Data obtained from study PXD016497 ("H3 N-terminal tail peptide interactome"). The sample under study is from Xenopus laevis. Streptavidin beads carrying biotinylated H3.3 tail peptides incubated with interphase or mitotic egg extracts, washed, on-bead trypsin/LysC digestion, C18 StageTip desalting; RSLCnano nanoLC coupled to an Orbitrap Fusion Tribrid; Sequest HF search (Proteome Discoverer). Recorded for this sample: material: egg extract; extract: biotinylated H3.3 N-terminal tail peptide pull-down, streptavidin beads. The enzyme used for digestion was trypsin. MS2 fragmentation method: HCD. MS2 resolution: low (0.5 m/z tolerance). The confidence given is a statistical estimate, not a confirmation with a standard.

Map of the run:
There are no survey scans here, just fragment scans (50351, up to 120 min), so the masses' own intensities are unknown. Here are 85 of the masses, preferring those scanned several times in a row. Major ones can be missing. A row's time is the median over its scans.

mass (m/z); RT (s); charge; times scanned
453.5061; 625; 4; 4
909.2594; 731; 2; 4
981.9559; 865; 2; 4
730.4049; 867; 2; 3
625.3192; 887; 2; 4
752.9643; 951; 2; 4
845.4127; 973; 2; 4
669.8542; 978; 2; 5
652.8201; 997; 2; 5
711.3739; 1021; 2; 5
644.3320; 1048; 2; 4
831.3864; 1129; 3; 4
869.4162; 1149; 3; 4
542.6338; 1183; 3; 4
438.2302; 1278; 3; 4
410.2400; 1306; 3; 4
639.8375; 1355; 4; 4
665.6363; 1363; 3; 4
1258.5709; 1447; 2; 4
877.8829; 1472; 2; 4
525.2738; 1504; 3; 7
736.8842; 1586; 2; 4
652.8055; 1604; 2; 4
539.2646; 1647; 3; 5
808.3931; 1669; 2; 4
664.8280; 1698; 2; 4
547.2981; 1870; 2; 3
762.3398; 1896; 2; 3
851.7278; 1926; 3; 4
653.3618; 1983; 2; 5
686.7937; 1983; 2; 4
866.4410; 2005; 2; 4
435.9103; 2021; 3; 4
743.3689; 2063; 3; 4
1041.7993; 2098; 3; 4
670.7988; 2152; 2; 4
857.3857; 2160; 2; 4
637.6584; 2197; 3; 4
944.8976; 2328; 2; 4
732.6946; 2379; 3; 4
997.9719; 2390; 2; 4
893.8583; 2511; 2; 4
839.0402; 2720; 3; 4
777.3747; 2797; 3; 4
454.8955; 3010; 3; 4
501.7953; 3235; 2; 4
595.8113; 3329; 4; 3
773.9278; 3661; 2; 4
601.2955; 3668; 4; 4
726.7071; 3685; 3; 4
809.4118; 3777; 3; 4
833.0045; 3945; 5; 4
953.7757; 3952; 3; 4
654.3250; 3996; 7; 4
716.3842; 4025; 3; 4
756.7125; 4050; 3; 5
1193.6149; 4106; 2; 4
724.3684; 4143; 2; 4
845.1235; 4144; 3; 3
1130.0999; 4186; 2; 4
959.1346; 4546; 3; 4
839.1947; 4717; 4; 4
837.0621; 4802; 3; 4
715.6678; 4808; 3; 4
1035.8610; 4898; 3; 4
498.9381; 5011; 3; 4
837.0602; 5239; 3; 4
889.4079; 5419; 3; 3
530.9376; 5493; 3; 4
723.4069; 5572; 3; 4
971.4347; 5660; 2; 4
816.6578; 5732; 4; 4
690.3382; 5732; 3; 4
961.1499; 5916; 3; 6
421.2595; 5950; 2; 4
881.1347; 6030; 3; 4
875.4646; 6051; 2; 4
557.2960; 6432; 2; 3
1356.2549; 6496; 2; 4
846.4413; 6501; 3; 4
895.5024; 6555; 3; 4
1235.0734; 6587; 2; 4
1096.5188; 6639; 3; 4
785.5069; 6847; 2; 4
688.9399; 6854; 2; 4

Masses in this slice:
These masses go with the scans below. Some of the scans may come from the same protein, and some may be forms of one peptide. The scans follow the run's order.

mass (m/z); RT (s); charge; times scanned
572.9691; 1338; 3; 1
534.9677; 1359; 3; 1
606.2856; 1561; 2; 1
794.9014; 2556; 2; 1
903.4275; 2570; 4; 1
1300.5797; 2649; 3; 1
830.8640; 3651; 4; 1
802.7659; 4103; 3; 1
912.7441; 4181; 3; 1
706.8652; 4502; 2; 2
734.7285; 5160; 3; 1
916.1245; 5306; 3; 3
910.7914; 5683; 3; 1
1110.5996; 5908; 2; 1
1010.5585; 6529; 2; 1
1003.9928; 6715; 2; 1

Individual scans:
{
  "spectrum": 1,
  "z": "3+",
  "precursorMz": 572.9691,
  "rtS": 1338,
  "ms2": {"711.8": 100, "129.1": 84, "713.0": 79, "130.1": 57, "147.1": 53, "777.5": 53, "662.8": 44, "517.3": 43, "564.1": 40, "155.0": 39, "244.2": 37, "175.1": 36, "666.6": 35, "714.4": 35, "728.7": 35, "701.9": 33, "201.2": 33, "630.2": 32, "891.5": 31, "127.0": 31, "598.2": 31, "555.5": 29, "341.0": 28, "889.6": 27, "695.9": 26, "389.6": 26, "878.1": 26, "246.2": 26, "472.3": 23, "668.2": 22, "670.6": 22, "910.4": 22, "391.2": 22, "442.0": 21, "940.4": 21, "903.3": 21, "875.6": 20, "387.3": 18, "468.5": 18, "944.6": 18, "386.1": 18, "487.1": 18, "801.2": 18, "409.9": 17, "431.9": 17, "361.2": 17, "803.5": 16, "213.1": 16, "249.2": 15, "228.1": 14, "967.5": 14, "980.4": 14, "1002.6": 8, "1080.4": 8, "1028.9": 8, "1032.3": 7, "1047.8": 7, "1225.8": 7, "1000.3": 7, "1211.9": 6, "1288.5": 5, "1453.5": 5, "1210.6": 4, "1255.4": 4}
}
Putative peptide: KADAPDDLNFLNQKK
P(correct): 0.99
Lower-ranked matches: none
Fragment matches: 129.1 y1-H2O, 147.1 y1, 386.1 b4, 389.6 y6²⁺, 468.5 y12³⁺, 517.3 y4, 598.2 b6, 630.2 y5, 666.6 y11²⁺, 701.9 y12²⁺, 777.5 y6, 891.5 y7, 940.4 b9

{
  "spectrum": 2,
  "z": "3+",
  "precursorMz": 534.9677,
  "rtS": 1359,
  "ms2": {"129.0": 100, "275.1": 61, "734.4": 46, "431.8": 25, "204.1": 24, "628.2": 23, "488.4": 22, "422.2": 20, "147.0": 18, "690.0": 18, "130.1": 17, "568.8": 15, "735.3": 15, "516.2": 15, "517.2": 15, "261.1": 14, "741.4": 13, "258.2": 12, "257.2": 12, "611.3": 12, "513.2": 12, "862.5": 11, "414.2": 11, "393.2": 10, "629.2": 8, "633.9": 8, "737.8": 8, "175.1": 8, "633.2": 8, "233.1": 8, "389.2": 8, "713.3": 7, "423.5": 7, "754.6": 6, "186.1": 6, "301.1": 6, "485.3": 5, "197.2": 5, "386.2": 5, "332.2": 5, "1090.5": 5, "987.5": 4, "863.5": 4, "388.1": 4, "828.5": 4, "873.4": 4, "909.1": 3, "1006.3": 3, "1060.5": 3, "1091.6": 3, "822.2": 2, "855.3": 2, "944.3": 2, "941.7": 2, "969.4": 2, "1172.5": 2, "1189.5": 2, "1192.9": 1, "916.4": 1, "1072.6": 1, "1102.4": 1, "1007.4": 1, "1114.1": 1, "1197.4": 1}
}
Putative peptide: KGDIVDIKGMGTIQK
P(correct): 0.99
Lower-ranked matches: none
Fragment matches: 129.0 y1-H2O, 147.0 y1, 186.1 b2, 257.2 b5²⁺ or y2-H2O, 258.2 y2-NH3, 275.1 y2, 301.1 b3, 386.2 a4, 388.1 y3, 414.2 b4, 431.8 y8²⁺, 485.3 a5, 488.4 y9²⁺, 513.2 b5, 611.3 b6-NH3, 628.2 b6, 629.2 b6 M+1, 734.4 y7, 735.3 y7 M+1, 737.8 y14²⁺, 741.4 b7, 862.5 y8, 863.5 y8 M+1, 1090.5 y10, 1091.6 y10 M+1, 1189.5 y11

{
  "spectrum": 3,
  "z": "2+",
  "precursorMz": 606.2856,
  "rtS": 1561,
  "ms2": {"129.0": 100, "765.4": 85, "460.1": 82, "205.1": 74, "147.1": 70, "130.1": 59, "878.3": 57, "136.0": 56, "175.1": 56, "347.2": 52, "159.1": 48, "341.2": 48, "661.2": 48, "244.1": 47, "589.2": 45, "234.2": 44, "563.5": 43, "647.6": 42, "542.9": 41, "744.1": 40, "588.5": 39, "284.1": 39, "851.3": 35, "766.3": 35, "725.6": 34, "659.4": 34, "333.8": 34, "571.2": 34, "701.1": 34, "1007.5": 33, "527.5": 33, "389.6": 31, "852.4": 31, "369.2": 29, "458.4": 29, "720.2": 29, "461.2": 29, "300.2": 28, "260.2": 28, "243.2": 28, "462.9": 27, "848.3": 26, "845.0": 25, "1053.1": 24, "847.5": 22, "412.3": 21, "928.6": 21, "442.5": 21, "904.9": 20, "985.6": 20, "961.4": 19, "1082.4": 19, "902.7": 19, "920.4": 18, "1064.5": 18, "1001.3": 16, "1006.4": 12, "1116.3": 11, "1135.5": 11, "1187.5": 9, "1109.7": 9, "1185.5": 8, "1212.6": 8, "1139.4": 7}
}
Putative peptide: FGELGM[Oxidation]TPESK
P(correct): 0.99
Lower-ranked matches: none
Fragment matches: 129.0 y1-H2O, 147.1 y1, 205.1 b2, 234.2 y2, 460.1 y4, 461.2 y4 M+1, 765.4 y7, 766.3 y7 M+1, 878.3 y8, 1007.5 y9, 1064.5 y10

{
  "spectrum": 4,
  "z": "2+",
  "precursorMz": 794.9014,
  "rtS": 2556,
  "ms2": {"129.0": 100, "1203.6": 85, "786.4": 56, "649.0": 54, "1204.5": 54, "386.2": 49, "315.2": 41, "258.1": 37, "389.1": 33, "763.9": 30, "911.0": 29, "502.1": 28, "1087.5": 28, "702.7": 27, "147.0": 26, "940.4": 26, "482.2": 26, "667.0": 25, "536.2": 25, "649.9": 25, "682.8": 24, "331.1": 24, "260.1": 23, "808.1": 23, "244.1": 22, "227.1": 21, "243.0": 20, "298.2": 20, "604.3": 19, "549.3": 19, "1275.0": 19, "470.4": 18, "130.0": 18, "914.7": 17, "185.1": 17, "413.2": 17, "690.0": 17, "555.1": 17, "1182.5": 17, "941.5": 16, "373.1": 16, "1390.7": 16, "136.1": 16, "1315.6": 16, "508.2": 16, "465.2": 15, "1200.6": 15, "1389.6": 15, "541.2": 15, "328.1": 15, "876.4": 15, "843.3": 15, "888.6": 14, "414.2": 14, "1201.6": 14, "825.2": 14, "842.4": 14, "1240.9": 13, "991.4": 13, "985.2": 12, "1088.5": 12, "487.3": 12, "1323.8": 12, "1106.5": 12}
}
Compared with scan 1, the neutral mass is about 128.10 Da lighter. Shared peaks include scan 1's b4, b9 and y1. Moved by the same mass: that scan's y4 to 389.1 (y3 here).
Putative peptide: KADAPDDLNFLNQK
P(correct): 0.99
Lower-ranked matches: none
Fragment matches: 129.0 y1-H2O, 147.0 y1, 258.1 y2-NH3, 298.2 b3-NH3, 315.2 b3, 386.2 b4, 389.1 y3, 465.2 b5-H2O, 876.4 y7, 940.4 b9, 941.5 b9 M+1, 991.4 y8, 1087.5 b10, 1106.5 y9, 1182.5 b11-H2O, 1200.6 b11, 1201.6 b11 M+1, 1203.6 y10, 1204.5 y10 M+1, 1389.6 y12, 1390.7 y12 M+1

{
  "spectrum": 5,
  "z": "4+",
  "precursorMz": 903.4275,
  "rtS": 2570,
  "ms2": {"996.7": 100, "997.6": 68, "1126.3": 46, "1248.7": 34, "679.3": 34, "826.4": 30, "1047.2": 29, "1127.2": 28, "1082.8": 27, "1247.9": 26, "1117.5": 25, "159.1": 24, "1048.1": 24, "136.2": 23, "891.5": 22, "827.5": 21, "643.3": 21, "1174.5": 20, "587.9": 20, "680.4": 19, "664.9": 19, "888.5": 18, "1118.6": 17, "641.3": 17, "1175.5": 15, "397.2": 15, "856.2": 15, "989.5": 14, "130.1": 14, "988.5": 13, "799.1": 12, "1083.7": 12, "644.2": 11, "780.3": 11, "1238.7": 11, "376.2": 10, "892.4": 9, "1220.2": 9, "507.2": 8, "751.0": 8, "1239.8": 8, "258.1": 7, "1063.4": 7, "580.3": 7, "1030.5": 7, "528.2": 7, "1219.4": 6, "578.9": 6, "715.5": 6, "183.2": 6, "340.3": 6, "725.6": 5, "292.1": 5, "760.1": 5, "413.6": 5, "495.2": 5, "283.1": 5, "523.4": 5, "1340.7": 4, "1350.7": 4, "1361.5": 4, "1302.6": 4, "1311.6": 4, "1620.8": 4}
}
Putative peptide: unknown

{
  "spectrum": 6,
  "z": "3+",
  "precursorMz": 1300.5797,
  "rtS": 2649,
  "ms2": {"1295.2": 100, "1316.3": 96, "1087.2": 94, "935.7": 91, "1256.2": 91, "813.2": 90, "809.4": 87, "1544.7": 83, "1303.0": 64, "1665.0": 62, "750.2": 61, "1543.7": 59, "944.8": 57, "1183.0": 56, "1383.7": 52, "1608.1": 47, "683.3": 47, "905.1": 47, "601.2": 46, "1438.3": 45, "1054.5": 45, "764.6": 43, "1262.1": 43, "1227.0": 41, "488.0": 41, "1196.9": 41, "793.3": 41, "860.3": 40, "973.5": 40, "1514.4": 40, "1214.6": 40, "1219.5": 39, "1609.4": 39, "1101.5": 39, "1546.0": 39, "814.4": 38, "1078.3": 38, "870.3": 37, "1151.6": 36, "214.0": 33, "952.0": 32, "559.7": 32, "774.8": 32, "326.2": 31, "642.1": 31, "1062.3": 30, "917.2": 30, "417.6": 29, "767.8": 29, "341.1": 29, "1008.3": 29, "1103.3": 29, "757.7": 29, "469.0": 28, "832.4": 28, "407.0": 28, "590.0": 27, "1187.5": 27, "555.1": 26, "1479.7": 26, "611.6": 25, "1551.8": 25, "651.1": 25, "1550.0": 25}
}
Putative peptide: LVLEDNEPPEDGDEEQQQNGEDKAPTSNADSELSAK via the M+1 peak
P(correct): 0.60
Lower-ranked matches: none
Fragment matches: 326.2 b3, 767.8 y15²⁺ or b14-H2O²⁺, 813.2 b7, 814.4 b7 M+1, 917.2 y18²⁺ or y9-NH3, 1219.5 y12, 1543.7 y29²⁺, 1608.1 y30²⁺

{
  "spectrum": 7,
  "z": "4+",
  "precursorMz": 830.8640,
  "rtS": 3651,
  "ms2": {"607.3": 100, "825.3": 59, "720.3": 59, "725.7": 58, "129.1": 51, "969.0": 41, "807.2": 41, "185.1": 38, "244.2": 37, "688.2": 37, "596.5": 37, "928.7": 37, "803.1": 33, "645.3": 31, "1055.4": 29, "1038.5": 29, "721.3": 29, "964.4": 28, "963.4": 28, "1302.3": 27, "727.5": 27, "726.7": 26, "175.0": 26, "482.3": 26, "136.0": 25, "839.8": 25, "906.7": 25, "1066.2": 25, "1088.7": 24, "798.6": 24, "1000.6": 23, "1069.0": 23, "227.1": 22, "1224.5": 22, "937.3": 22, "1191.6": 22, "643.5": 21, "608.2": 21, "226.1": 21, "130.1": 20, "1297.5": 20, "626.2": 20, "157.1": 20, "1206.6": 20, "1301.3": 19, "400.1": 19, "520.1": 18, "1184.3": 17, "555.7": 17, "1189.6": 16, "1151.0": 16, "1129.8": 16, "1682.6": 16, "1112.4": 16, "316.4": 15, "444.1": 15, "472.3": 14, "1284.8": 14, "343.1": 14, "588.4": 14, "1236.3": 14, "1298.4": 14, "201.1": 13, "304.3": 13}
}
Putative peptide: LAEQAERYDDMAASMKDVTECGGELSSEER
P(correct): 0.99
Lower-ranked matches: none
Fragment matches: 136.0 immonium Y, 157.1 a2 or y1-H2O, 175.0 y1, 185.1 b2, 304.3 y2 or y5²⁺, 400.1 b7²⁺, 482.3 y9²⁺, 520.1 y4, 596.5 b10²⁺, 607.3 y5, 608.2 y5 M+1, 643.5 y18³⁺, 720.3 y6, 721.3 y6 M+1, 963.4 y9, 964.4 y18²⁺, 1191.6 b10, 1236.3 b23²⁺, 1301.3 b24²⁺, 1682.6 b15

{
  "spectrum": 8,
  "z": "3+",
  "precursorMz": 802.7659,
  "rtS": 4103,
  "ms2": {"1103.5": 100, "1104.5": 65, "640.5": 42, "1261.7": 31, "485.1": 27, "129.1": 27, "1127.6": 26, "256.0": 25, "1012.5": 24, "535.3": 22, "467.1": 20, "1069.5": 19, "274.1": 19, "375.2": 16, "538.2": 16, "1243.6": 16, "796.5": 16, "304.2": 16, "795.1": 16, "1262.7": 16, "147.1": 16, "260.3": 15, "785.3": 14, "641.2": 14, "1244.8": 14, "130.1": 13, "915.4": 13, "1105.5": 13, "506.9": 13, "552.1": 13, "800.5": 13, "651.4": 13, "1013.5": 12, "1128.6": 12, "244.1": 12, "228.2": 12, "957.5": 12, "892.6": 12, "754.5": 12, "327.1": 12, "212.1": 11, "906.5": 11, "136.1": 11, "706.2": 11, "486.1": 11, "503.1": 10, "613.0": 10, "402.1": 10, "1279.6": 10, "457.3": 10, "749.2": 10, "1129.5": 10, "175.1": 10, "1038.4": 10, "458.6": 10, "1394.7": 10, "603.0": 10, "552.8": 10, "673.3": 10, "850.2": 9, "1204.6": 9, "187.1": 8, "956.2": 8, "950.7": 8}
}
Putative peptide: RMGLVDQLVDPLGPGLKSPEER
P(correct): 0.99
Lower-ranked matches: none
Fragment matches: 129.1 a1, 175.1 y1, 304.2 y2, 327.1 b3-H2O, 457.3 b8²⁺, 506.9 b9²⁺ or y9²⁺, 535.3 y10²⁺, 613.0 b11²⁺, 640.5 y12²⁺, 795.1 y15-H2O²⁺, 800.5 b7, 915.4 y8, 1012.5 y9 or b9, 1069.5 y10, 1127.6 b10, 1128.6 b10 M+1, 1261.7 y12-H2O, 1262.7 y12-H2O M+1, 1279.6 y12, 1394.7 y13 or b13

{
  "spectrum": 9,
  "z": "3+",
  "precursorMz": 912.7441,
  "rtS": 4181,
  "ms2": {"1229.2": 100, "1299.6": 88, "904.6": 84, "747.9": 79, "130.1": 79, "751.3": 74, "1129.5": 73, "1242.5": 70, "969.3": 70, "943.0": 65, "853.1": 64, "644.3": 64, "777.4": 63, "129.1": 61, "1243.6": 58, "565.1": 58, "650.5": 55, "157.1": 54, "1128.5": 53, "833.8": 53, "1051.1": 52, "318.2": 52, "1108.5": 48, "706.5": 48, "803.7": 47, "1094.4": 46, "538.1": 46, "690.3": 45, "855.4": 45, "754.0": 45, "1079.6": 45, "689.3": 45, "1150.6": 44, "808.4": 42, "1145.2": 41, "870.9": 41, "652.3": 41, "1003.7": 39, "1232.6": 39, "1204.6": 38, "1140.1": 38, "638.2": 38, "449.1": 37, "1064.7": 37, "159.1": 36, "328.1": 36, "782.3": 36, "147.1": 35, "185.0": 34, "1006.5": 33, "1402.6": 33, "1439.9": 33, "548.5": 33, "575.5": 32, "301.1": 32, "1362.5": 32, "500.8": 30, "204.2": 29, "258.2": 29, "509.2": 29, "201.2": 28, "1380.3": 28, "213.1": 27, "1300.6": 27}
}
Putative peptide: SRGFGFVTFENPDDAKDAMMAMNGK
P(correct): 0.99
Lower-ranked matches: none
Fragment matches: 147.1 y1, 204.2 y2, 301.1 b3, 318.2 y3, 449.1 y4, 652.3 b6 or b18³⁺, 747.9 y14²⁺, 751.3 b7, 782.3 y7, 943.0 y17²⁺, 1128.5 b10, 1145.2 y21²⁺, 1242.5 b11, 1243.6 b11 M+1

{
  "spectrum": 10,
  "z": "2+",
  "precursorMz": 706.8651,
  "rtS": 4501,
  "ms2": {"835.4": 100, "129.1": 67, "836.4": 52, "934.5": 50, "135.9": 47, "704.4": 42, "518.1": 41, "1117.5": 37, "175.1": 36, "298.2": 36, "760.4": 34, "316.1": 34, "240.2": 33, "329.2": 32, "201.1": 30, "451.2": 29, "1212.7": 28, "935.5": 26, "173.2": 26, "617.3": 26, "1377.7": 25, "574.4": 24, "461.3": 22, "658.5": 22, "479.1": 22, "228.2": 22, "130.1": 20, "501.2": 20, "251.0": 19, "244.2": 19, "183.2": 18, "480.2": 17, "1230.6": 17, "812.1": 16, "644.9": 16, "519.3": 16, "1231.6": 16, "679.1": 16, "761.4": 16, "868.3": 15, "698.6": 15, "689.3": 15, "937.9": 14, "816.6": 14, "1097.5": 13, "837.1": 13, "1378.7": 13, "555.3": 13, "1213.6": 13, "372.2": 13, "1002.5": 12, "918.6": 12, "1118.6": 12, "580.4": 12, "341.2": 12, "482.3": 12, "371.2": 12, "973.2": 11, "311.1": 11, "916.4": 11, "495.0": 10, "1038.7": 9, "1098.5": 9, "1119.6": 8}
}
Putative peptide: VTDYVMSVPFVR
P(correct): 0.99
Lower-ranked matches: none
Fragment matches: 135.9 immonium Y, 173.2 a2, 175.1 y1, 183.2 b2-H2O, 201.1 b2, 298.2 b3-H2O, 316.1 b3, 451.2 a4, 479.1 b4, 501.2 y4-NH3, 518.1 y4, 519.3 y4 M+1, 617.3 y5, 704.4 y6, 835.4 y7, 836.4 y7 M+1, 934.5 y8, 935.5 y8 M+1, 1097.5 y9, 1098.5 y9 M+1, 1212.7 y10, 1213.6 y10 M+1

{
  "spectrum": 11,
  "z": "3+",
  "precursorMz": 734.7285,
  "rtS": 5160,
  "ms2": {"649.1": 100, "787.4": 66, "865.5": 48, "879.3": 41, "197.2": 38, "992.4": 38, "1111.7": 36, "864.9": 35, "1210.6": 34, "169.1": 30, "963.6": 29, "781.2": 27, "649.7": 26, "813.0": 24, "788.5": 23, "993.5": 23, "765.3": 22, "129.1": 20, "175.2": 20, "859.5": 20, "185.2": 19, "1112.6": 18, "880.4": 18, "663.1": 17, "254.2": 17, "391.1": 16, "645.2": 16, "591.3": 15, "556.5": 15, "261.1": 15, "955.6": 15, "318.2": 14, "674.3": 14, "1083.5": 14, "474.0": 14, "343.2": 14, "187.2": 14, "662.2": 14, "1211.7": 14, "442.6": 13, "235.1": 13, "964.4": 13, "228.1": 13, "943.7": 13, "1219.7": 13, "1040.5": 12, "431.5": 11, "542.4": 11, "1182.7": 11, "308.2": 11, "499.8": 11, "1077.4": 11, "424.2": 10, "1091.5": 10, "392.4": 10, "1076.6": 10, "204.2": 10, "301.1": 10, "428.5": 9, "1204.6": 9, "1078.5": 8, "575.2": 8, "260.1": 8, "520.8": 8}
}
Putative peptide: FRISLGLPVGAVINCADNTGGK
P(correct): 0.99
Lower-ranked matches: none
Fragment matches: 129.1 y1-H2O, 204.2 y2, 261.1 y3, 520.8 b10²⁺, 556.5 b11²⁺, 591.3 y6, 645.2 y7-NH3, 662.2 y7, 674.3 b6, 765.3 y8, 787.4 b7, 788.5 b7 M+1, 879.3 y9, 880.4 y9 M+1, 992.4 y10, 993.5 y10 M+1, 1040.5 b10, 1091.5 y11, 1111.7 b11, 1112.6 b11 M+1, 1210.6 b12, 1211.7 b12 M+1, 1219.7 y13

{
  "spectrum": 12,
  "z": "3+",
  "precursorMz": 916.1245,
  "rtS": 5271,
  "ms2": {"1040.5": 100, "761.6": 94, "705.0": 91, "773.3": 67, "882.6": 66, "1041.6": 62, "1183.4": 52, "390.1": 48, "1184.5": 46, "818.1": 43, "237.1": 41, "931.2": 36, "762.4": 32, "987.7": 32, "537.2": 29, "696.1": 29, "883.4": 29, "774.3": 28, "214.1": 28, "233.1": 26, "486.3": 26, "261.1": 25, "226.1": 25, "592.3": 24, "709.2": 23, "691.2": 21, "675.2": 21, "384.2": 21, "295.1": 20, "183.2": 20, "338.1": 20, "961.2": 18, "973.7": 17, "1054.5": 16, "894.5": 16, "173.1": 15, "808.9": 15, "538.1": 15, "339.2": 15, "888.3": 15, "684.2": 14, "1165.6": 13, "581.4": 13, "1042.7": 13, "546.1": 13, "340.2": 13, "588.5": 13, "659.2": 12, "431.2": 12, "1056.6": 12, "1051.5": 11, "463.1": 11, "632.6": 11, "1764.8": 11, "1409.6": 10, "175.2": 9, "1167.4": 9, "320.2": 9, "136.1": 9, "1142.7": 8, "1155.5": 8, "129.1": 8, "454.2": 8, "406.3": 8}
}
Putative peptide: EAHFVRTGGVEPQLLEPIPYEFM[Oxidation]A
P(correct): 0.90
Lower-ranked matches: none
Fragment matches: 136.1 immonium Y, 173.1 a2, 183.2 b2-H2O, 237.1 y2, 320.2 b3-H2O, 338.1 b3, 384.2 y3, 592.3 b11²⁺, 691.2 b19³⁺, 705.0 b13²⁺, 761.6 b14²⁺, 773.3 y6, 774.3 y6 M+1, 808.9 b15-H2O²⁺, 818.1 b15²⁺, 882.6 b16²⁺, 931.2 b17²⁺, 987.7 b18²⁺, 1054.5 b10, 1155.5 a11, 1165.6 b11-H2O, 1183.4 b11, 1184.5 b11 M+1

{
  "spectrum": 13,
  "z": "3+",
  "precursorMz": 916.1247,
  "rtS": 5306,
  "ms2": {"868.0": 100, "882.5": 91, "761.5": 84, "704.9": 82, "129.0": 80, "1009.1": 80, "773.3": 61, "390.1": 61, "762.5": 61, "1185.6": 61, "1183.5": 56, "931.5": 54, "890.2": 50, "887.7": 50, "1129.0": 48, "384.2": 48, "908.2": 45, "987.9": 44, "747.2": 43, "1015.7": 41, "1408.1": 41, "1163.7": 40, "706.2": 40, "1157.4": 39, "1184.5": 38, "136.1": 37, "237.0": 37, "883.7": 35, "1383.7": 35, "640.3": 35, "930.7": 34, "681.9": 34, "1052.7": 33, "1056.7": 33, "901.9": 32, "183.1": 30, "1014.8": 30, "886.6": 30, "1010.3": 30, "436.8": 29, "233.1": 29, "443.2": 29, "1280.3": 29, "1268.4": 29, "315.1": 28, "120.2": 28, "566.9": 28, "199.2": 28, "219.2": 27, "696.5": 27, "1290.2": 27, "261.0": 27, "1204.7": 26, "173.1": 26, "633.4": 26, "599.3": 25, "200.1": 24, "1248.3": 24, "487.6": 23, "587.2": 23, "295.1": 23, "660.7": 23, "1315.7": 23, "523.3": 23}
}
The same precursor as scan 12. Recurring here: scan 12's b11, b13²⁺, b14²⁺, b16²⁺, b18²⁺, y2, y3 and y6.
Putative peptide: EAHFVRTGGVEPQLLEPIPYEFM[Oxidation]A
P(correct): 0.90
Lower-ranked matches: none
Fragment matches: 120.2 immonium F, 136.1 immonium Y, 173.1 a2, 183.1 b2-H2O, 219.2 y2-H2O, 237.0 y2, 384.2 y3, 704.9 b13²⁺, 761.5 b14²⁺, 773.3 y6, 882.5 b16²⁺, 886.6 y7 or b23³⁺, 987.9 b18²⁺, 1183.5 b11, 1184.5 b11 M+1

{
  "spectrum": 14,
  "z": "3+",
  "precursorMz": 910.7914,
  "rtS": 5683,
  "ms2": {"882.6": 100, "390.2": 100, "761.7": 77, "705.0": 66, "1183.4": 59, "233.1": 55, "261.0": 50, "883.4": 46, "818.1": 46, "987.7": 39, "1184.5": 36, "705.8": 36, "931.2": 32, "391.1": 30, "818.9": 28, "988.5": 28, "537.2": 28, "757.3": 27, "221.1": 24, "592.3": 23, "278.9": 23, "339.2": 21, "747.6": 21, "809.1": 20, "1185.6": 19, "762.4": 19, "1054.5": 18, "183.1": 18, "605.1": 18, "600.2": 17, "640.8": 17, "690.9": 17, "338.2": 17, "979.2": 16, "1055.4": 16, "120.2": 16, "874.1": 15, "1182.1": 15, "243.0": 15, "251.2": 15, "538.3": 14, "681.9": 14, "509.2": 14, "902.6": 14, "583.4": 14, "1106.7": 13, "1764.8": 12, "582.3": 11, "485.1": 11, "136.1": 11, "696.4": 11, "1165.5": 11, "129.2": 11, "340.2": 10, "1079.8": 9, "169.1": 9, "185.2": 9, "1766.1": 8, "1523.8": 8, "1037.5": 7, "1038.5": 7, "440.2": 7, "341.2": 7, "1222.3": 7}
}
Against scan 12, this peptide measures about 16.00 Da lighter. Shared peaks include scan 12's b11, b11²⁺, b13²⁺, b14²⁺, b15²⁺, b16²⁺, b17²⁺ and b18²⁺. Shifted by that mass: scan 12's y2 to 221.1, y6 to 757.3.
Putative peptide: EAHFVRTGGVEPQLLEPIPYEFMA
P(correct): 0.99
Lower-ranked matches: none
Fragment matches: 120.2 immonium F, 136.1 immonium Y, 183.1 b2-H2O, 221.1 y2, 243.0 b4²⁺, 338.2 b3, 485.1 b4, 592.3 b11²⁺, 640.8 b12²⁺, 705.0 b13²⁺, 757.3 y6, 761.7 b14²⁺, 809.1 b15-H2O²⁺, 818.1 b15²⁺, 882.6 b16²⁺, 931.2 b17²⁺, 987.7 b18²⁺, 1037.5 b10-NH3, 1054.5 b10, 1165.5 b11-H2O, 1182.1 b21²⁺, 1183.4 b11, 1184.5 b11 M+1

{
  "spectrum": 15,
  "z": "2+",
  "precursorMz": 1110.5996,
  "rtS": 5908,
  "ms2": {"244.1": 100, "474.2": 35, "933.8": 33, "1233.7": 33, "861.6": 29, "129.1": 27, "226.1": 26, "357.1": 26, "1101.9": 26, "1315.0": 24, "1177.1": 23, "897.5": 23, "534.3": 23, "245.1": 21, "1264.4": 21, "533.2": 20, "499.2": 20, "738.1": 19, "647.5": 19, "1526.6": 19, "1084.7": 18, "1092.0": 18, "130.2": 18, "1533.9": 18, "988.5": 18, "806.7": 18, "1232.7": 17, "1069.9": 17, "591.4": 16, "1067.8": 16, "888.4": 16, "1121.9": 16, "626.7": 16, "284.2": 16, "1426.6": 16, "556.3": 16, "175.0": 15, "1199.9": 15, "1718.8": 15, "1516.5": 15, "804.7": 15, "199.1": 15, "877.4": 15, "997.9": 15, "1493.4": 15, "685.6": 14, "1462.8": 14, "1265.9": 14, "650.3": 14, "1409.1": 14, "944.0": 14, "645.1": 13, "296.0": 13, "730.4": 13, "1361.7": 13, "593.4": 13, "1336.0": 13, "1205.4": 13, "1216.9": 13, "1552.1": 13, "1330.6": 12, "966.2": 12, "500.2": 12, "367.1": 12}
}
Putative peptide: LLGAFGEATKYLDNLDAALPK
P(correct): 0.99
Lower-ranked matches: none
Fragment matches: 199.1 a2, 226.1 y2-H2O, 244.1 y2, 284.2 b3, 357.1 y3, 474.2 a5, 499.2 y5, 861.6 b16²⁺, 933.8 y17²⁺, 988.5 b10, 1232.7 y11, 1361.7 b13-H2O, 1718.8 y16

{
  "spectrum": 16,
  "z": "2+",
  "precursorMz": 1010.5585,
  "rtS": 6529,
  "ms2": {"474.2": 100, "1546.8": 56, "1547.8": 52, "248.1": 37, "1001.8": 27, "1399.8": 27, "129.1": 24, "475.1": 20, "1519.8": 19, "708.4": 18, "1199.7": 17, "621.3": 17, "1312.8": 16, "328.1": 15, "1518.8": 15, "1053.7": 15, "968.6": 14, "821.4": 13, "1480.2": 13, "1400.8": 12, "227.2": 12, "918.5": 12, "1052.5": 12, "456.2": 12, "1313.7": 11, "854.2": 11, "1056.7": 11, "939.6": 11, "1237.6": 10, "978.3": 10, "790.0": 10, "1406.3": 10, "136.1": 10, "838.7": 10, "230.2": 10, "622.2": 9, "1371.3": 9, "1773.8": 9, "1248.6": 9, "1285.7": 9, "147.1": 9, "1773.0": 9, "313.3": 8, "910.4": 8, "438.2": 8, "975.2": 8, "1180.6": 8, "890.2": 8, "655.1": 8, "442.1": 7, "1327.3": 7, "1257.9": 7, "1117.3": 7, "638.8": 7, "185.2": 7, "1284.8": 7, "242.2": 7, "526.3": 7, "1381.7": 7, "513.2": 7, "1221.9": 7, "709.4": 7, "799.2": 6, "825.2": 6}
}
Putative peptide: ALGAEVLERLFLSFPQ[Deamidated]TK
P(correct): 0.98
Lower-ranked matches: none
Fragment matches: 129.1 y1-H2O, 147.1 y1, 185.2 b2, 230.2 y2-H2O, 242.2 b3, 248.1 y2, 313.3 b4, 442.1 b5, 456.2 y4-H2O, 474.2 y4, 475.1 y4 M+1, 513.2 a6, 621.3 y5, 708.4 y6, 709.4 y6 M+1, 790.0 y13²⁺, 821.4 y7, 890.2 y15²⁺, 918.5 y16²⁺, 939.6 b9, 968.6 y8, 975.2 y17²⁺, 1001.8 prec-H2O²⁺, 1052.5 b10, 1199.7 b11, 1237.6 y10, 1284.8 a12, 1312.8 b12, 1313.7 b12 M+1, 1381.7 b13-H2O, 1399.8 b13, 1400.8 b13 M+1, 1518.8 a14, 1546.8 b14, 1547.8 b14 M+1, 1773.0 b16, 1773.8 b16 M+1

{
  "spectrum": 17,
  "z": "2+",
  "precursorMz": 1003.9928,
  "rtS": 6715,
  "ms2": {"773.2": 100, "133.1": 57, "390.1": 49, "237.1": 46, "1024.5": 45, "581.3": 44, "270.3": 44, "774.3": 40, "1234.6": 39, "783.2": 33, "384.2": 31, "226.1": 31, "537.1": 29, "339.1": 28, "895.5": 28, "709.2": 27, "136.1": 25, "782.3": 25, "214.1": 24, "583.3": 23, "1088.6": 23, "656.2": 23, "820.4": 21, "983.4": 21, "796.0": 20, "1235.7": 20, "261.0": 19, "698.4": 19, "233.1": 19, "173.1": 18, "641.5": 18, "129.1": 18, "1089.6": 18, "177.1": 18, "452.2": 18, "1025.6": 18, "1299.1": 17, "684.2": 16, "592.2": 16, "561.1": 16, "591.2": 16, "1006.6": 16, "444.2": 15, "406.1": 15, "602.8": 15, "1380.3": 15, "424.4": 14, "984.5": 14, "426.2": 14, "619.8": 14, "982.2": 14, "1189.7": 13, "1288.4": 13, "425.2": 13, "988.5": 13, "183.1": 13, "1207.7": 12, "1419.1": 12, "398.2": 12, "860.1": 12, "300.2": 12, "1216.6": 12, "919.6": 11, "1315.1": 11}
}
Relative to scan 12, the neutral mass is about 739.38 Da lighter. Shared peaks include that scan's y2, y3 and y6. Shifted by that mass: that scan's b11 to 444.2 (b5 here).
Putative peptide: TGGVEPQLLEPIPYEFM[Oxidation]A
P(correct): 0.90
Lower-ranked matches: none
Fragment matches: 136.1 immonium Y, 237.1 y2, 384.2 y3, 426.2 b5-H2O, 444.2 b5, 773.2 y6, 774.3 y6 M+1, 782.3 b8, 895.5 b9, 983.4 y8, 984.5 y8 M+1, 1024.5 b10, 1025.6 b10 M+1, 1216.6 b12-H2O, 1234.6 b12, 1235.7 b12 M+1

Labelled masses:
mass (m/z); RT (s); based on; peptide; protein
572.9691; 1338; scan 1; KADAPDDLNFLNQKK; eif2s2.S
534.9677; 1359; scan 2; KGDIVDIKGMGTIQK; rpl21.L
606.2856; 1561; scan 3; FGELGM[Oxidation]TPESK; hadha.L
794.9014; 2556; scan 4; KADAPDDLNFLNQK; eif2s2.S
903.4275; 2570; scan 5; unassigned; -
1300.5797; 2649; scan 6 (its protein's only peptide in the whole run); LVLEDNEPPEDGDEEQQQNGEDKAPTSNADSELSAK via the M+1 peak (uncertain); efhd1.L, if the peptide is right (rests on one peptide)
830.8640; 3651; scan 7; LAEQAERYDDMAASMKDVTECGGELSSEER; ywhaq.S
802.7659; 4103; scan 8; RMGLVDQLVDPLGPGLKSPEER; hadha.L
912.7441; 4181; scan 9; SRGFGFVTFENPDDAKDAMMAMNGK; cirbp-b
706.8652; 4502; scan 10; VTDYVMSVPFVR; a variant or close relative of hadha.L
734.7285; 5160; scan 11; FRISLGLPVGAVINCADNTGGK; rpl23.S
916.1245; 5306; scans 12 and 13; EAHFVRTGGVEPQLLEPIPYEFM[Oxidation]A; rpl21.L
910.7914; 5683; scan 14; EAHFVRTGGVEPQLLEPIPYEFMA; rpl21.L
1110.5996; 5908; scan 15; LLGAFGEATKYLDNLDAALPK; MGC82602 protein (Q6GPU5)
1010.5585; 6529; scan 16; ALGAEVLERLFLSFPQ[Deamidated]TK; MGC82602 protein (Q6GPU5)
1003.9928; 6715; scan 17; TGGVEPQLLEPIPYEFM[Oxidation]A; rpl21.L

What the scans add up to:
- Scans 1 and 4: 2 peptides of Eukaryotic translation initiation factor 2 subunit 2 (eif2s2.S, Q3KQE0). These scans cover residues 65-79 of its 332 residues.
- Scans 2, 12, 13, 14 and 17: 3 peptides of Large ribosomal subunit protein eL21 (rpl21.L, Q7SZB3). These scans cover residues 36-50 and 137-160 of its 160 residues.
- Scans 3, 8 and 10: 3 peptides of Trifunctional enzyme subunit alpha, mitochondrial (hadha.L, A0A8J0VDZ9) or of its close relatives.
- Scans 15 and 16: 2 peptides of MGC82602 protein (MGC82602, Q6GPU5). These scans cover residues 24-41 and 63-83 of its 142 residues.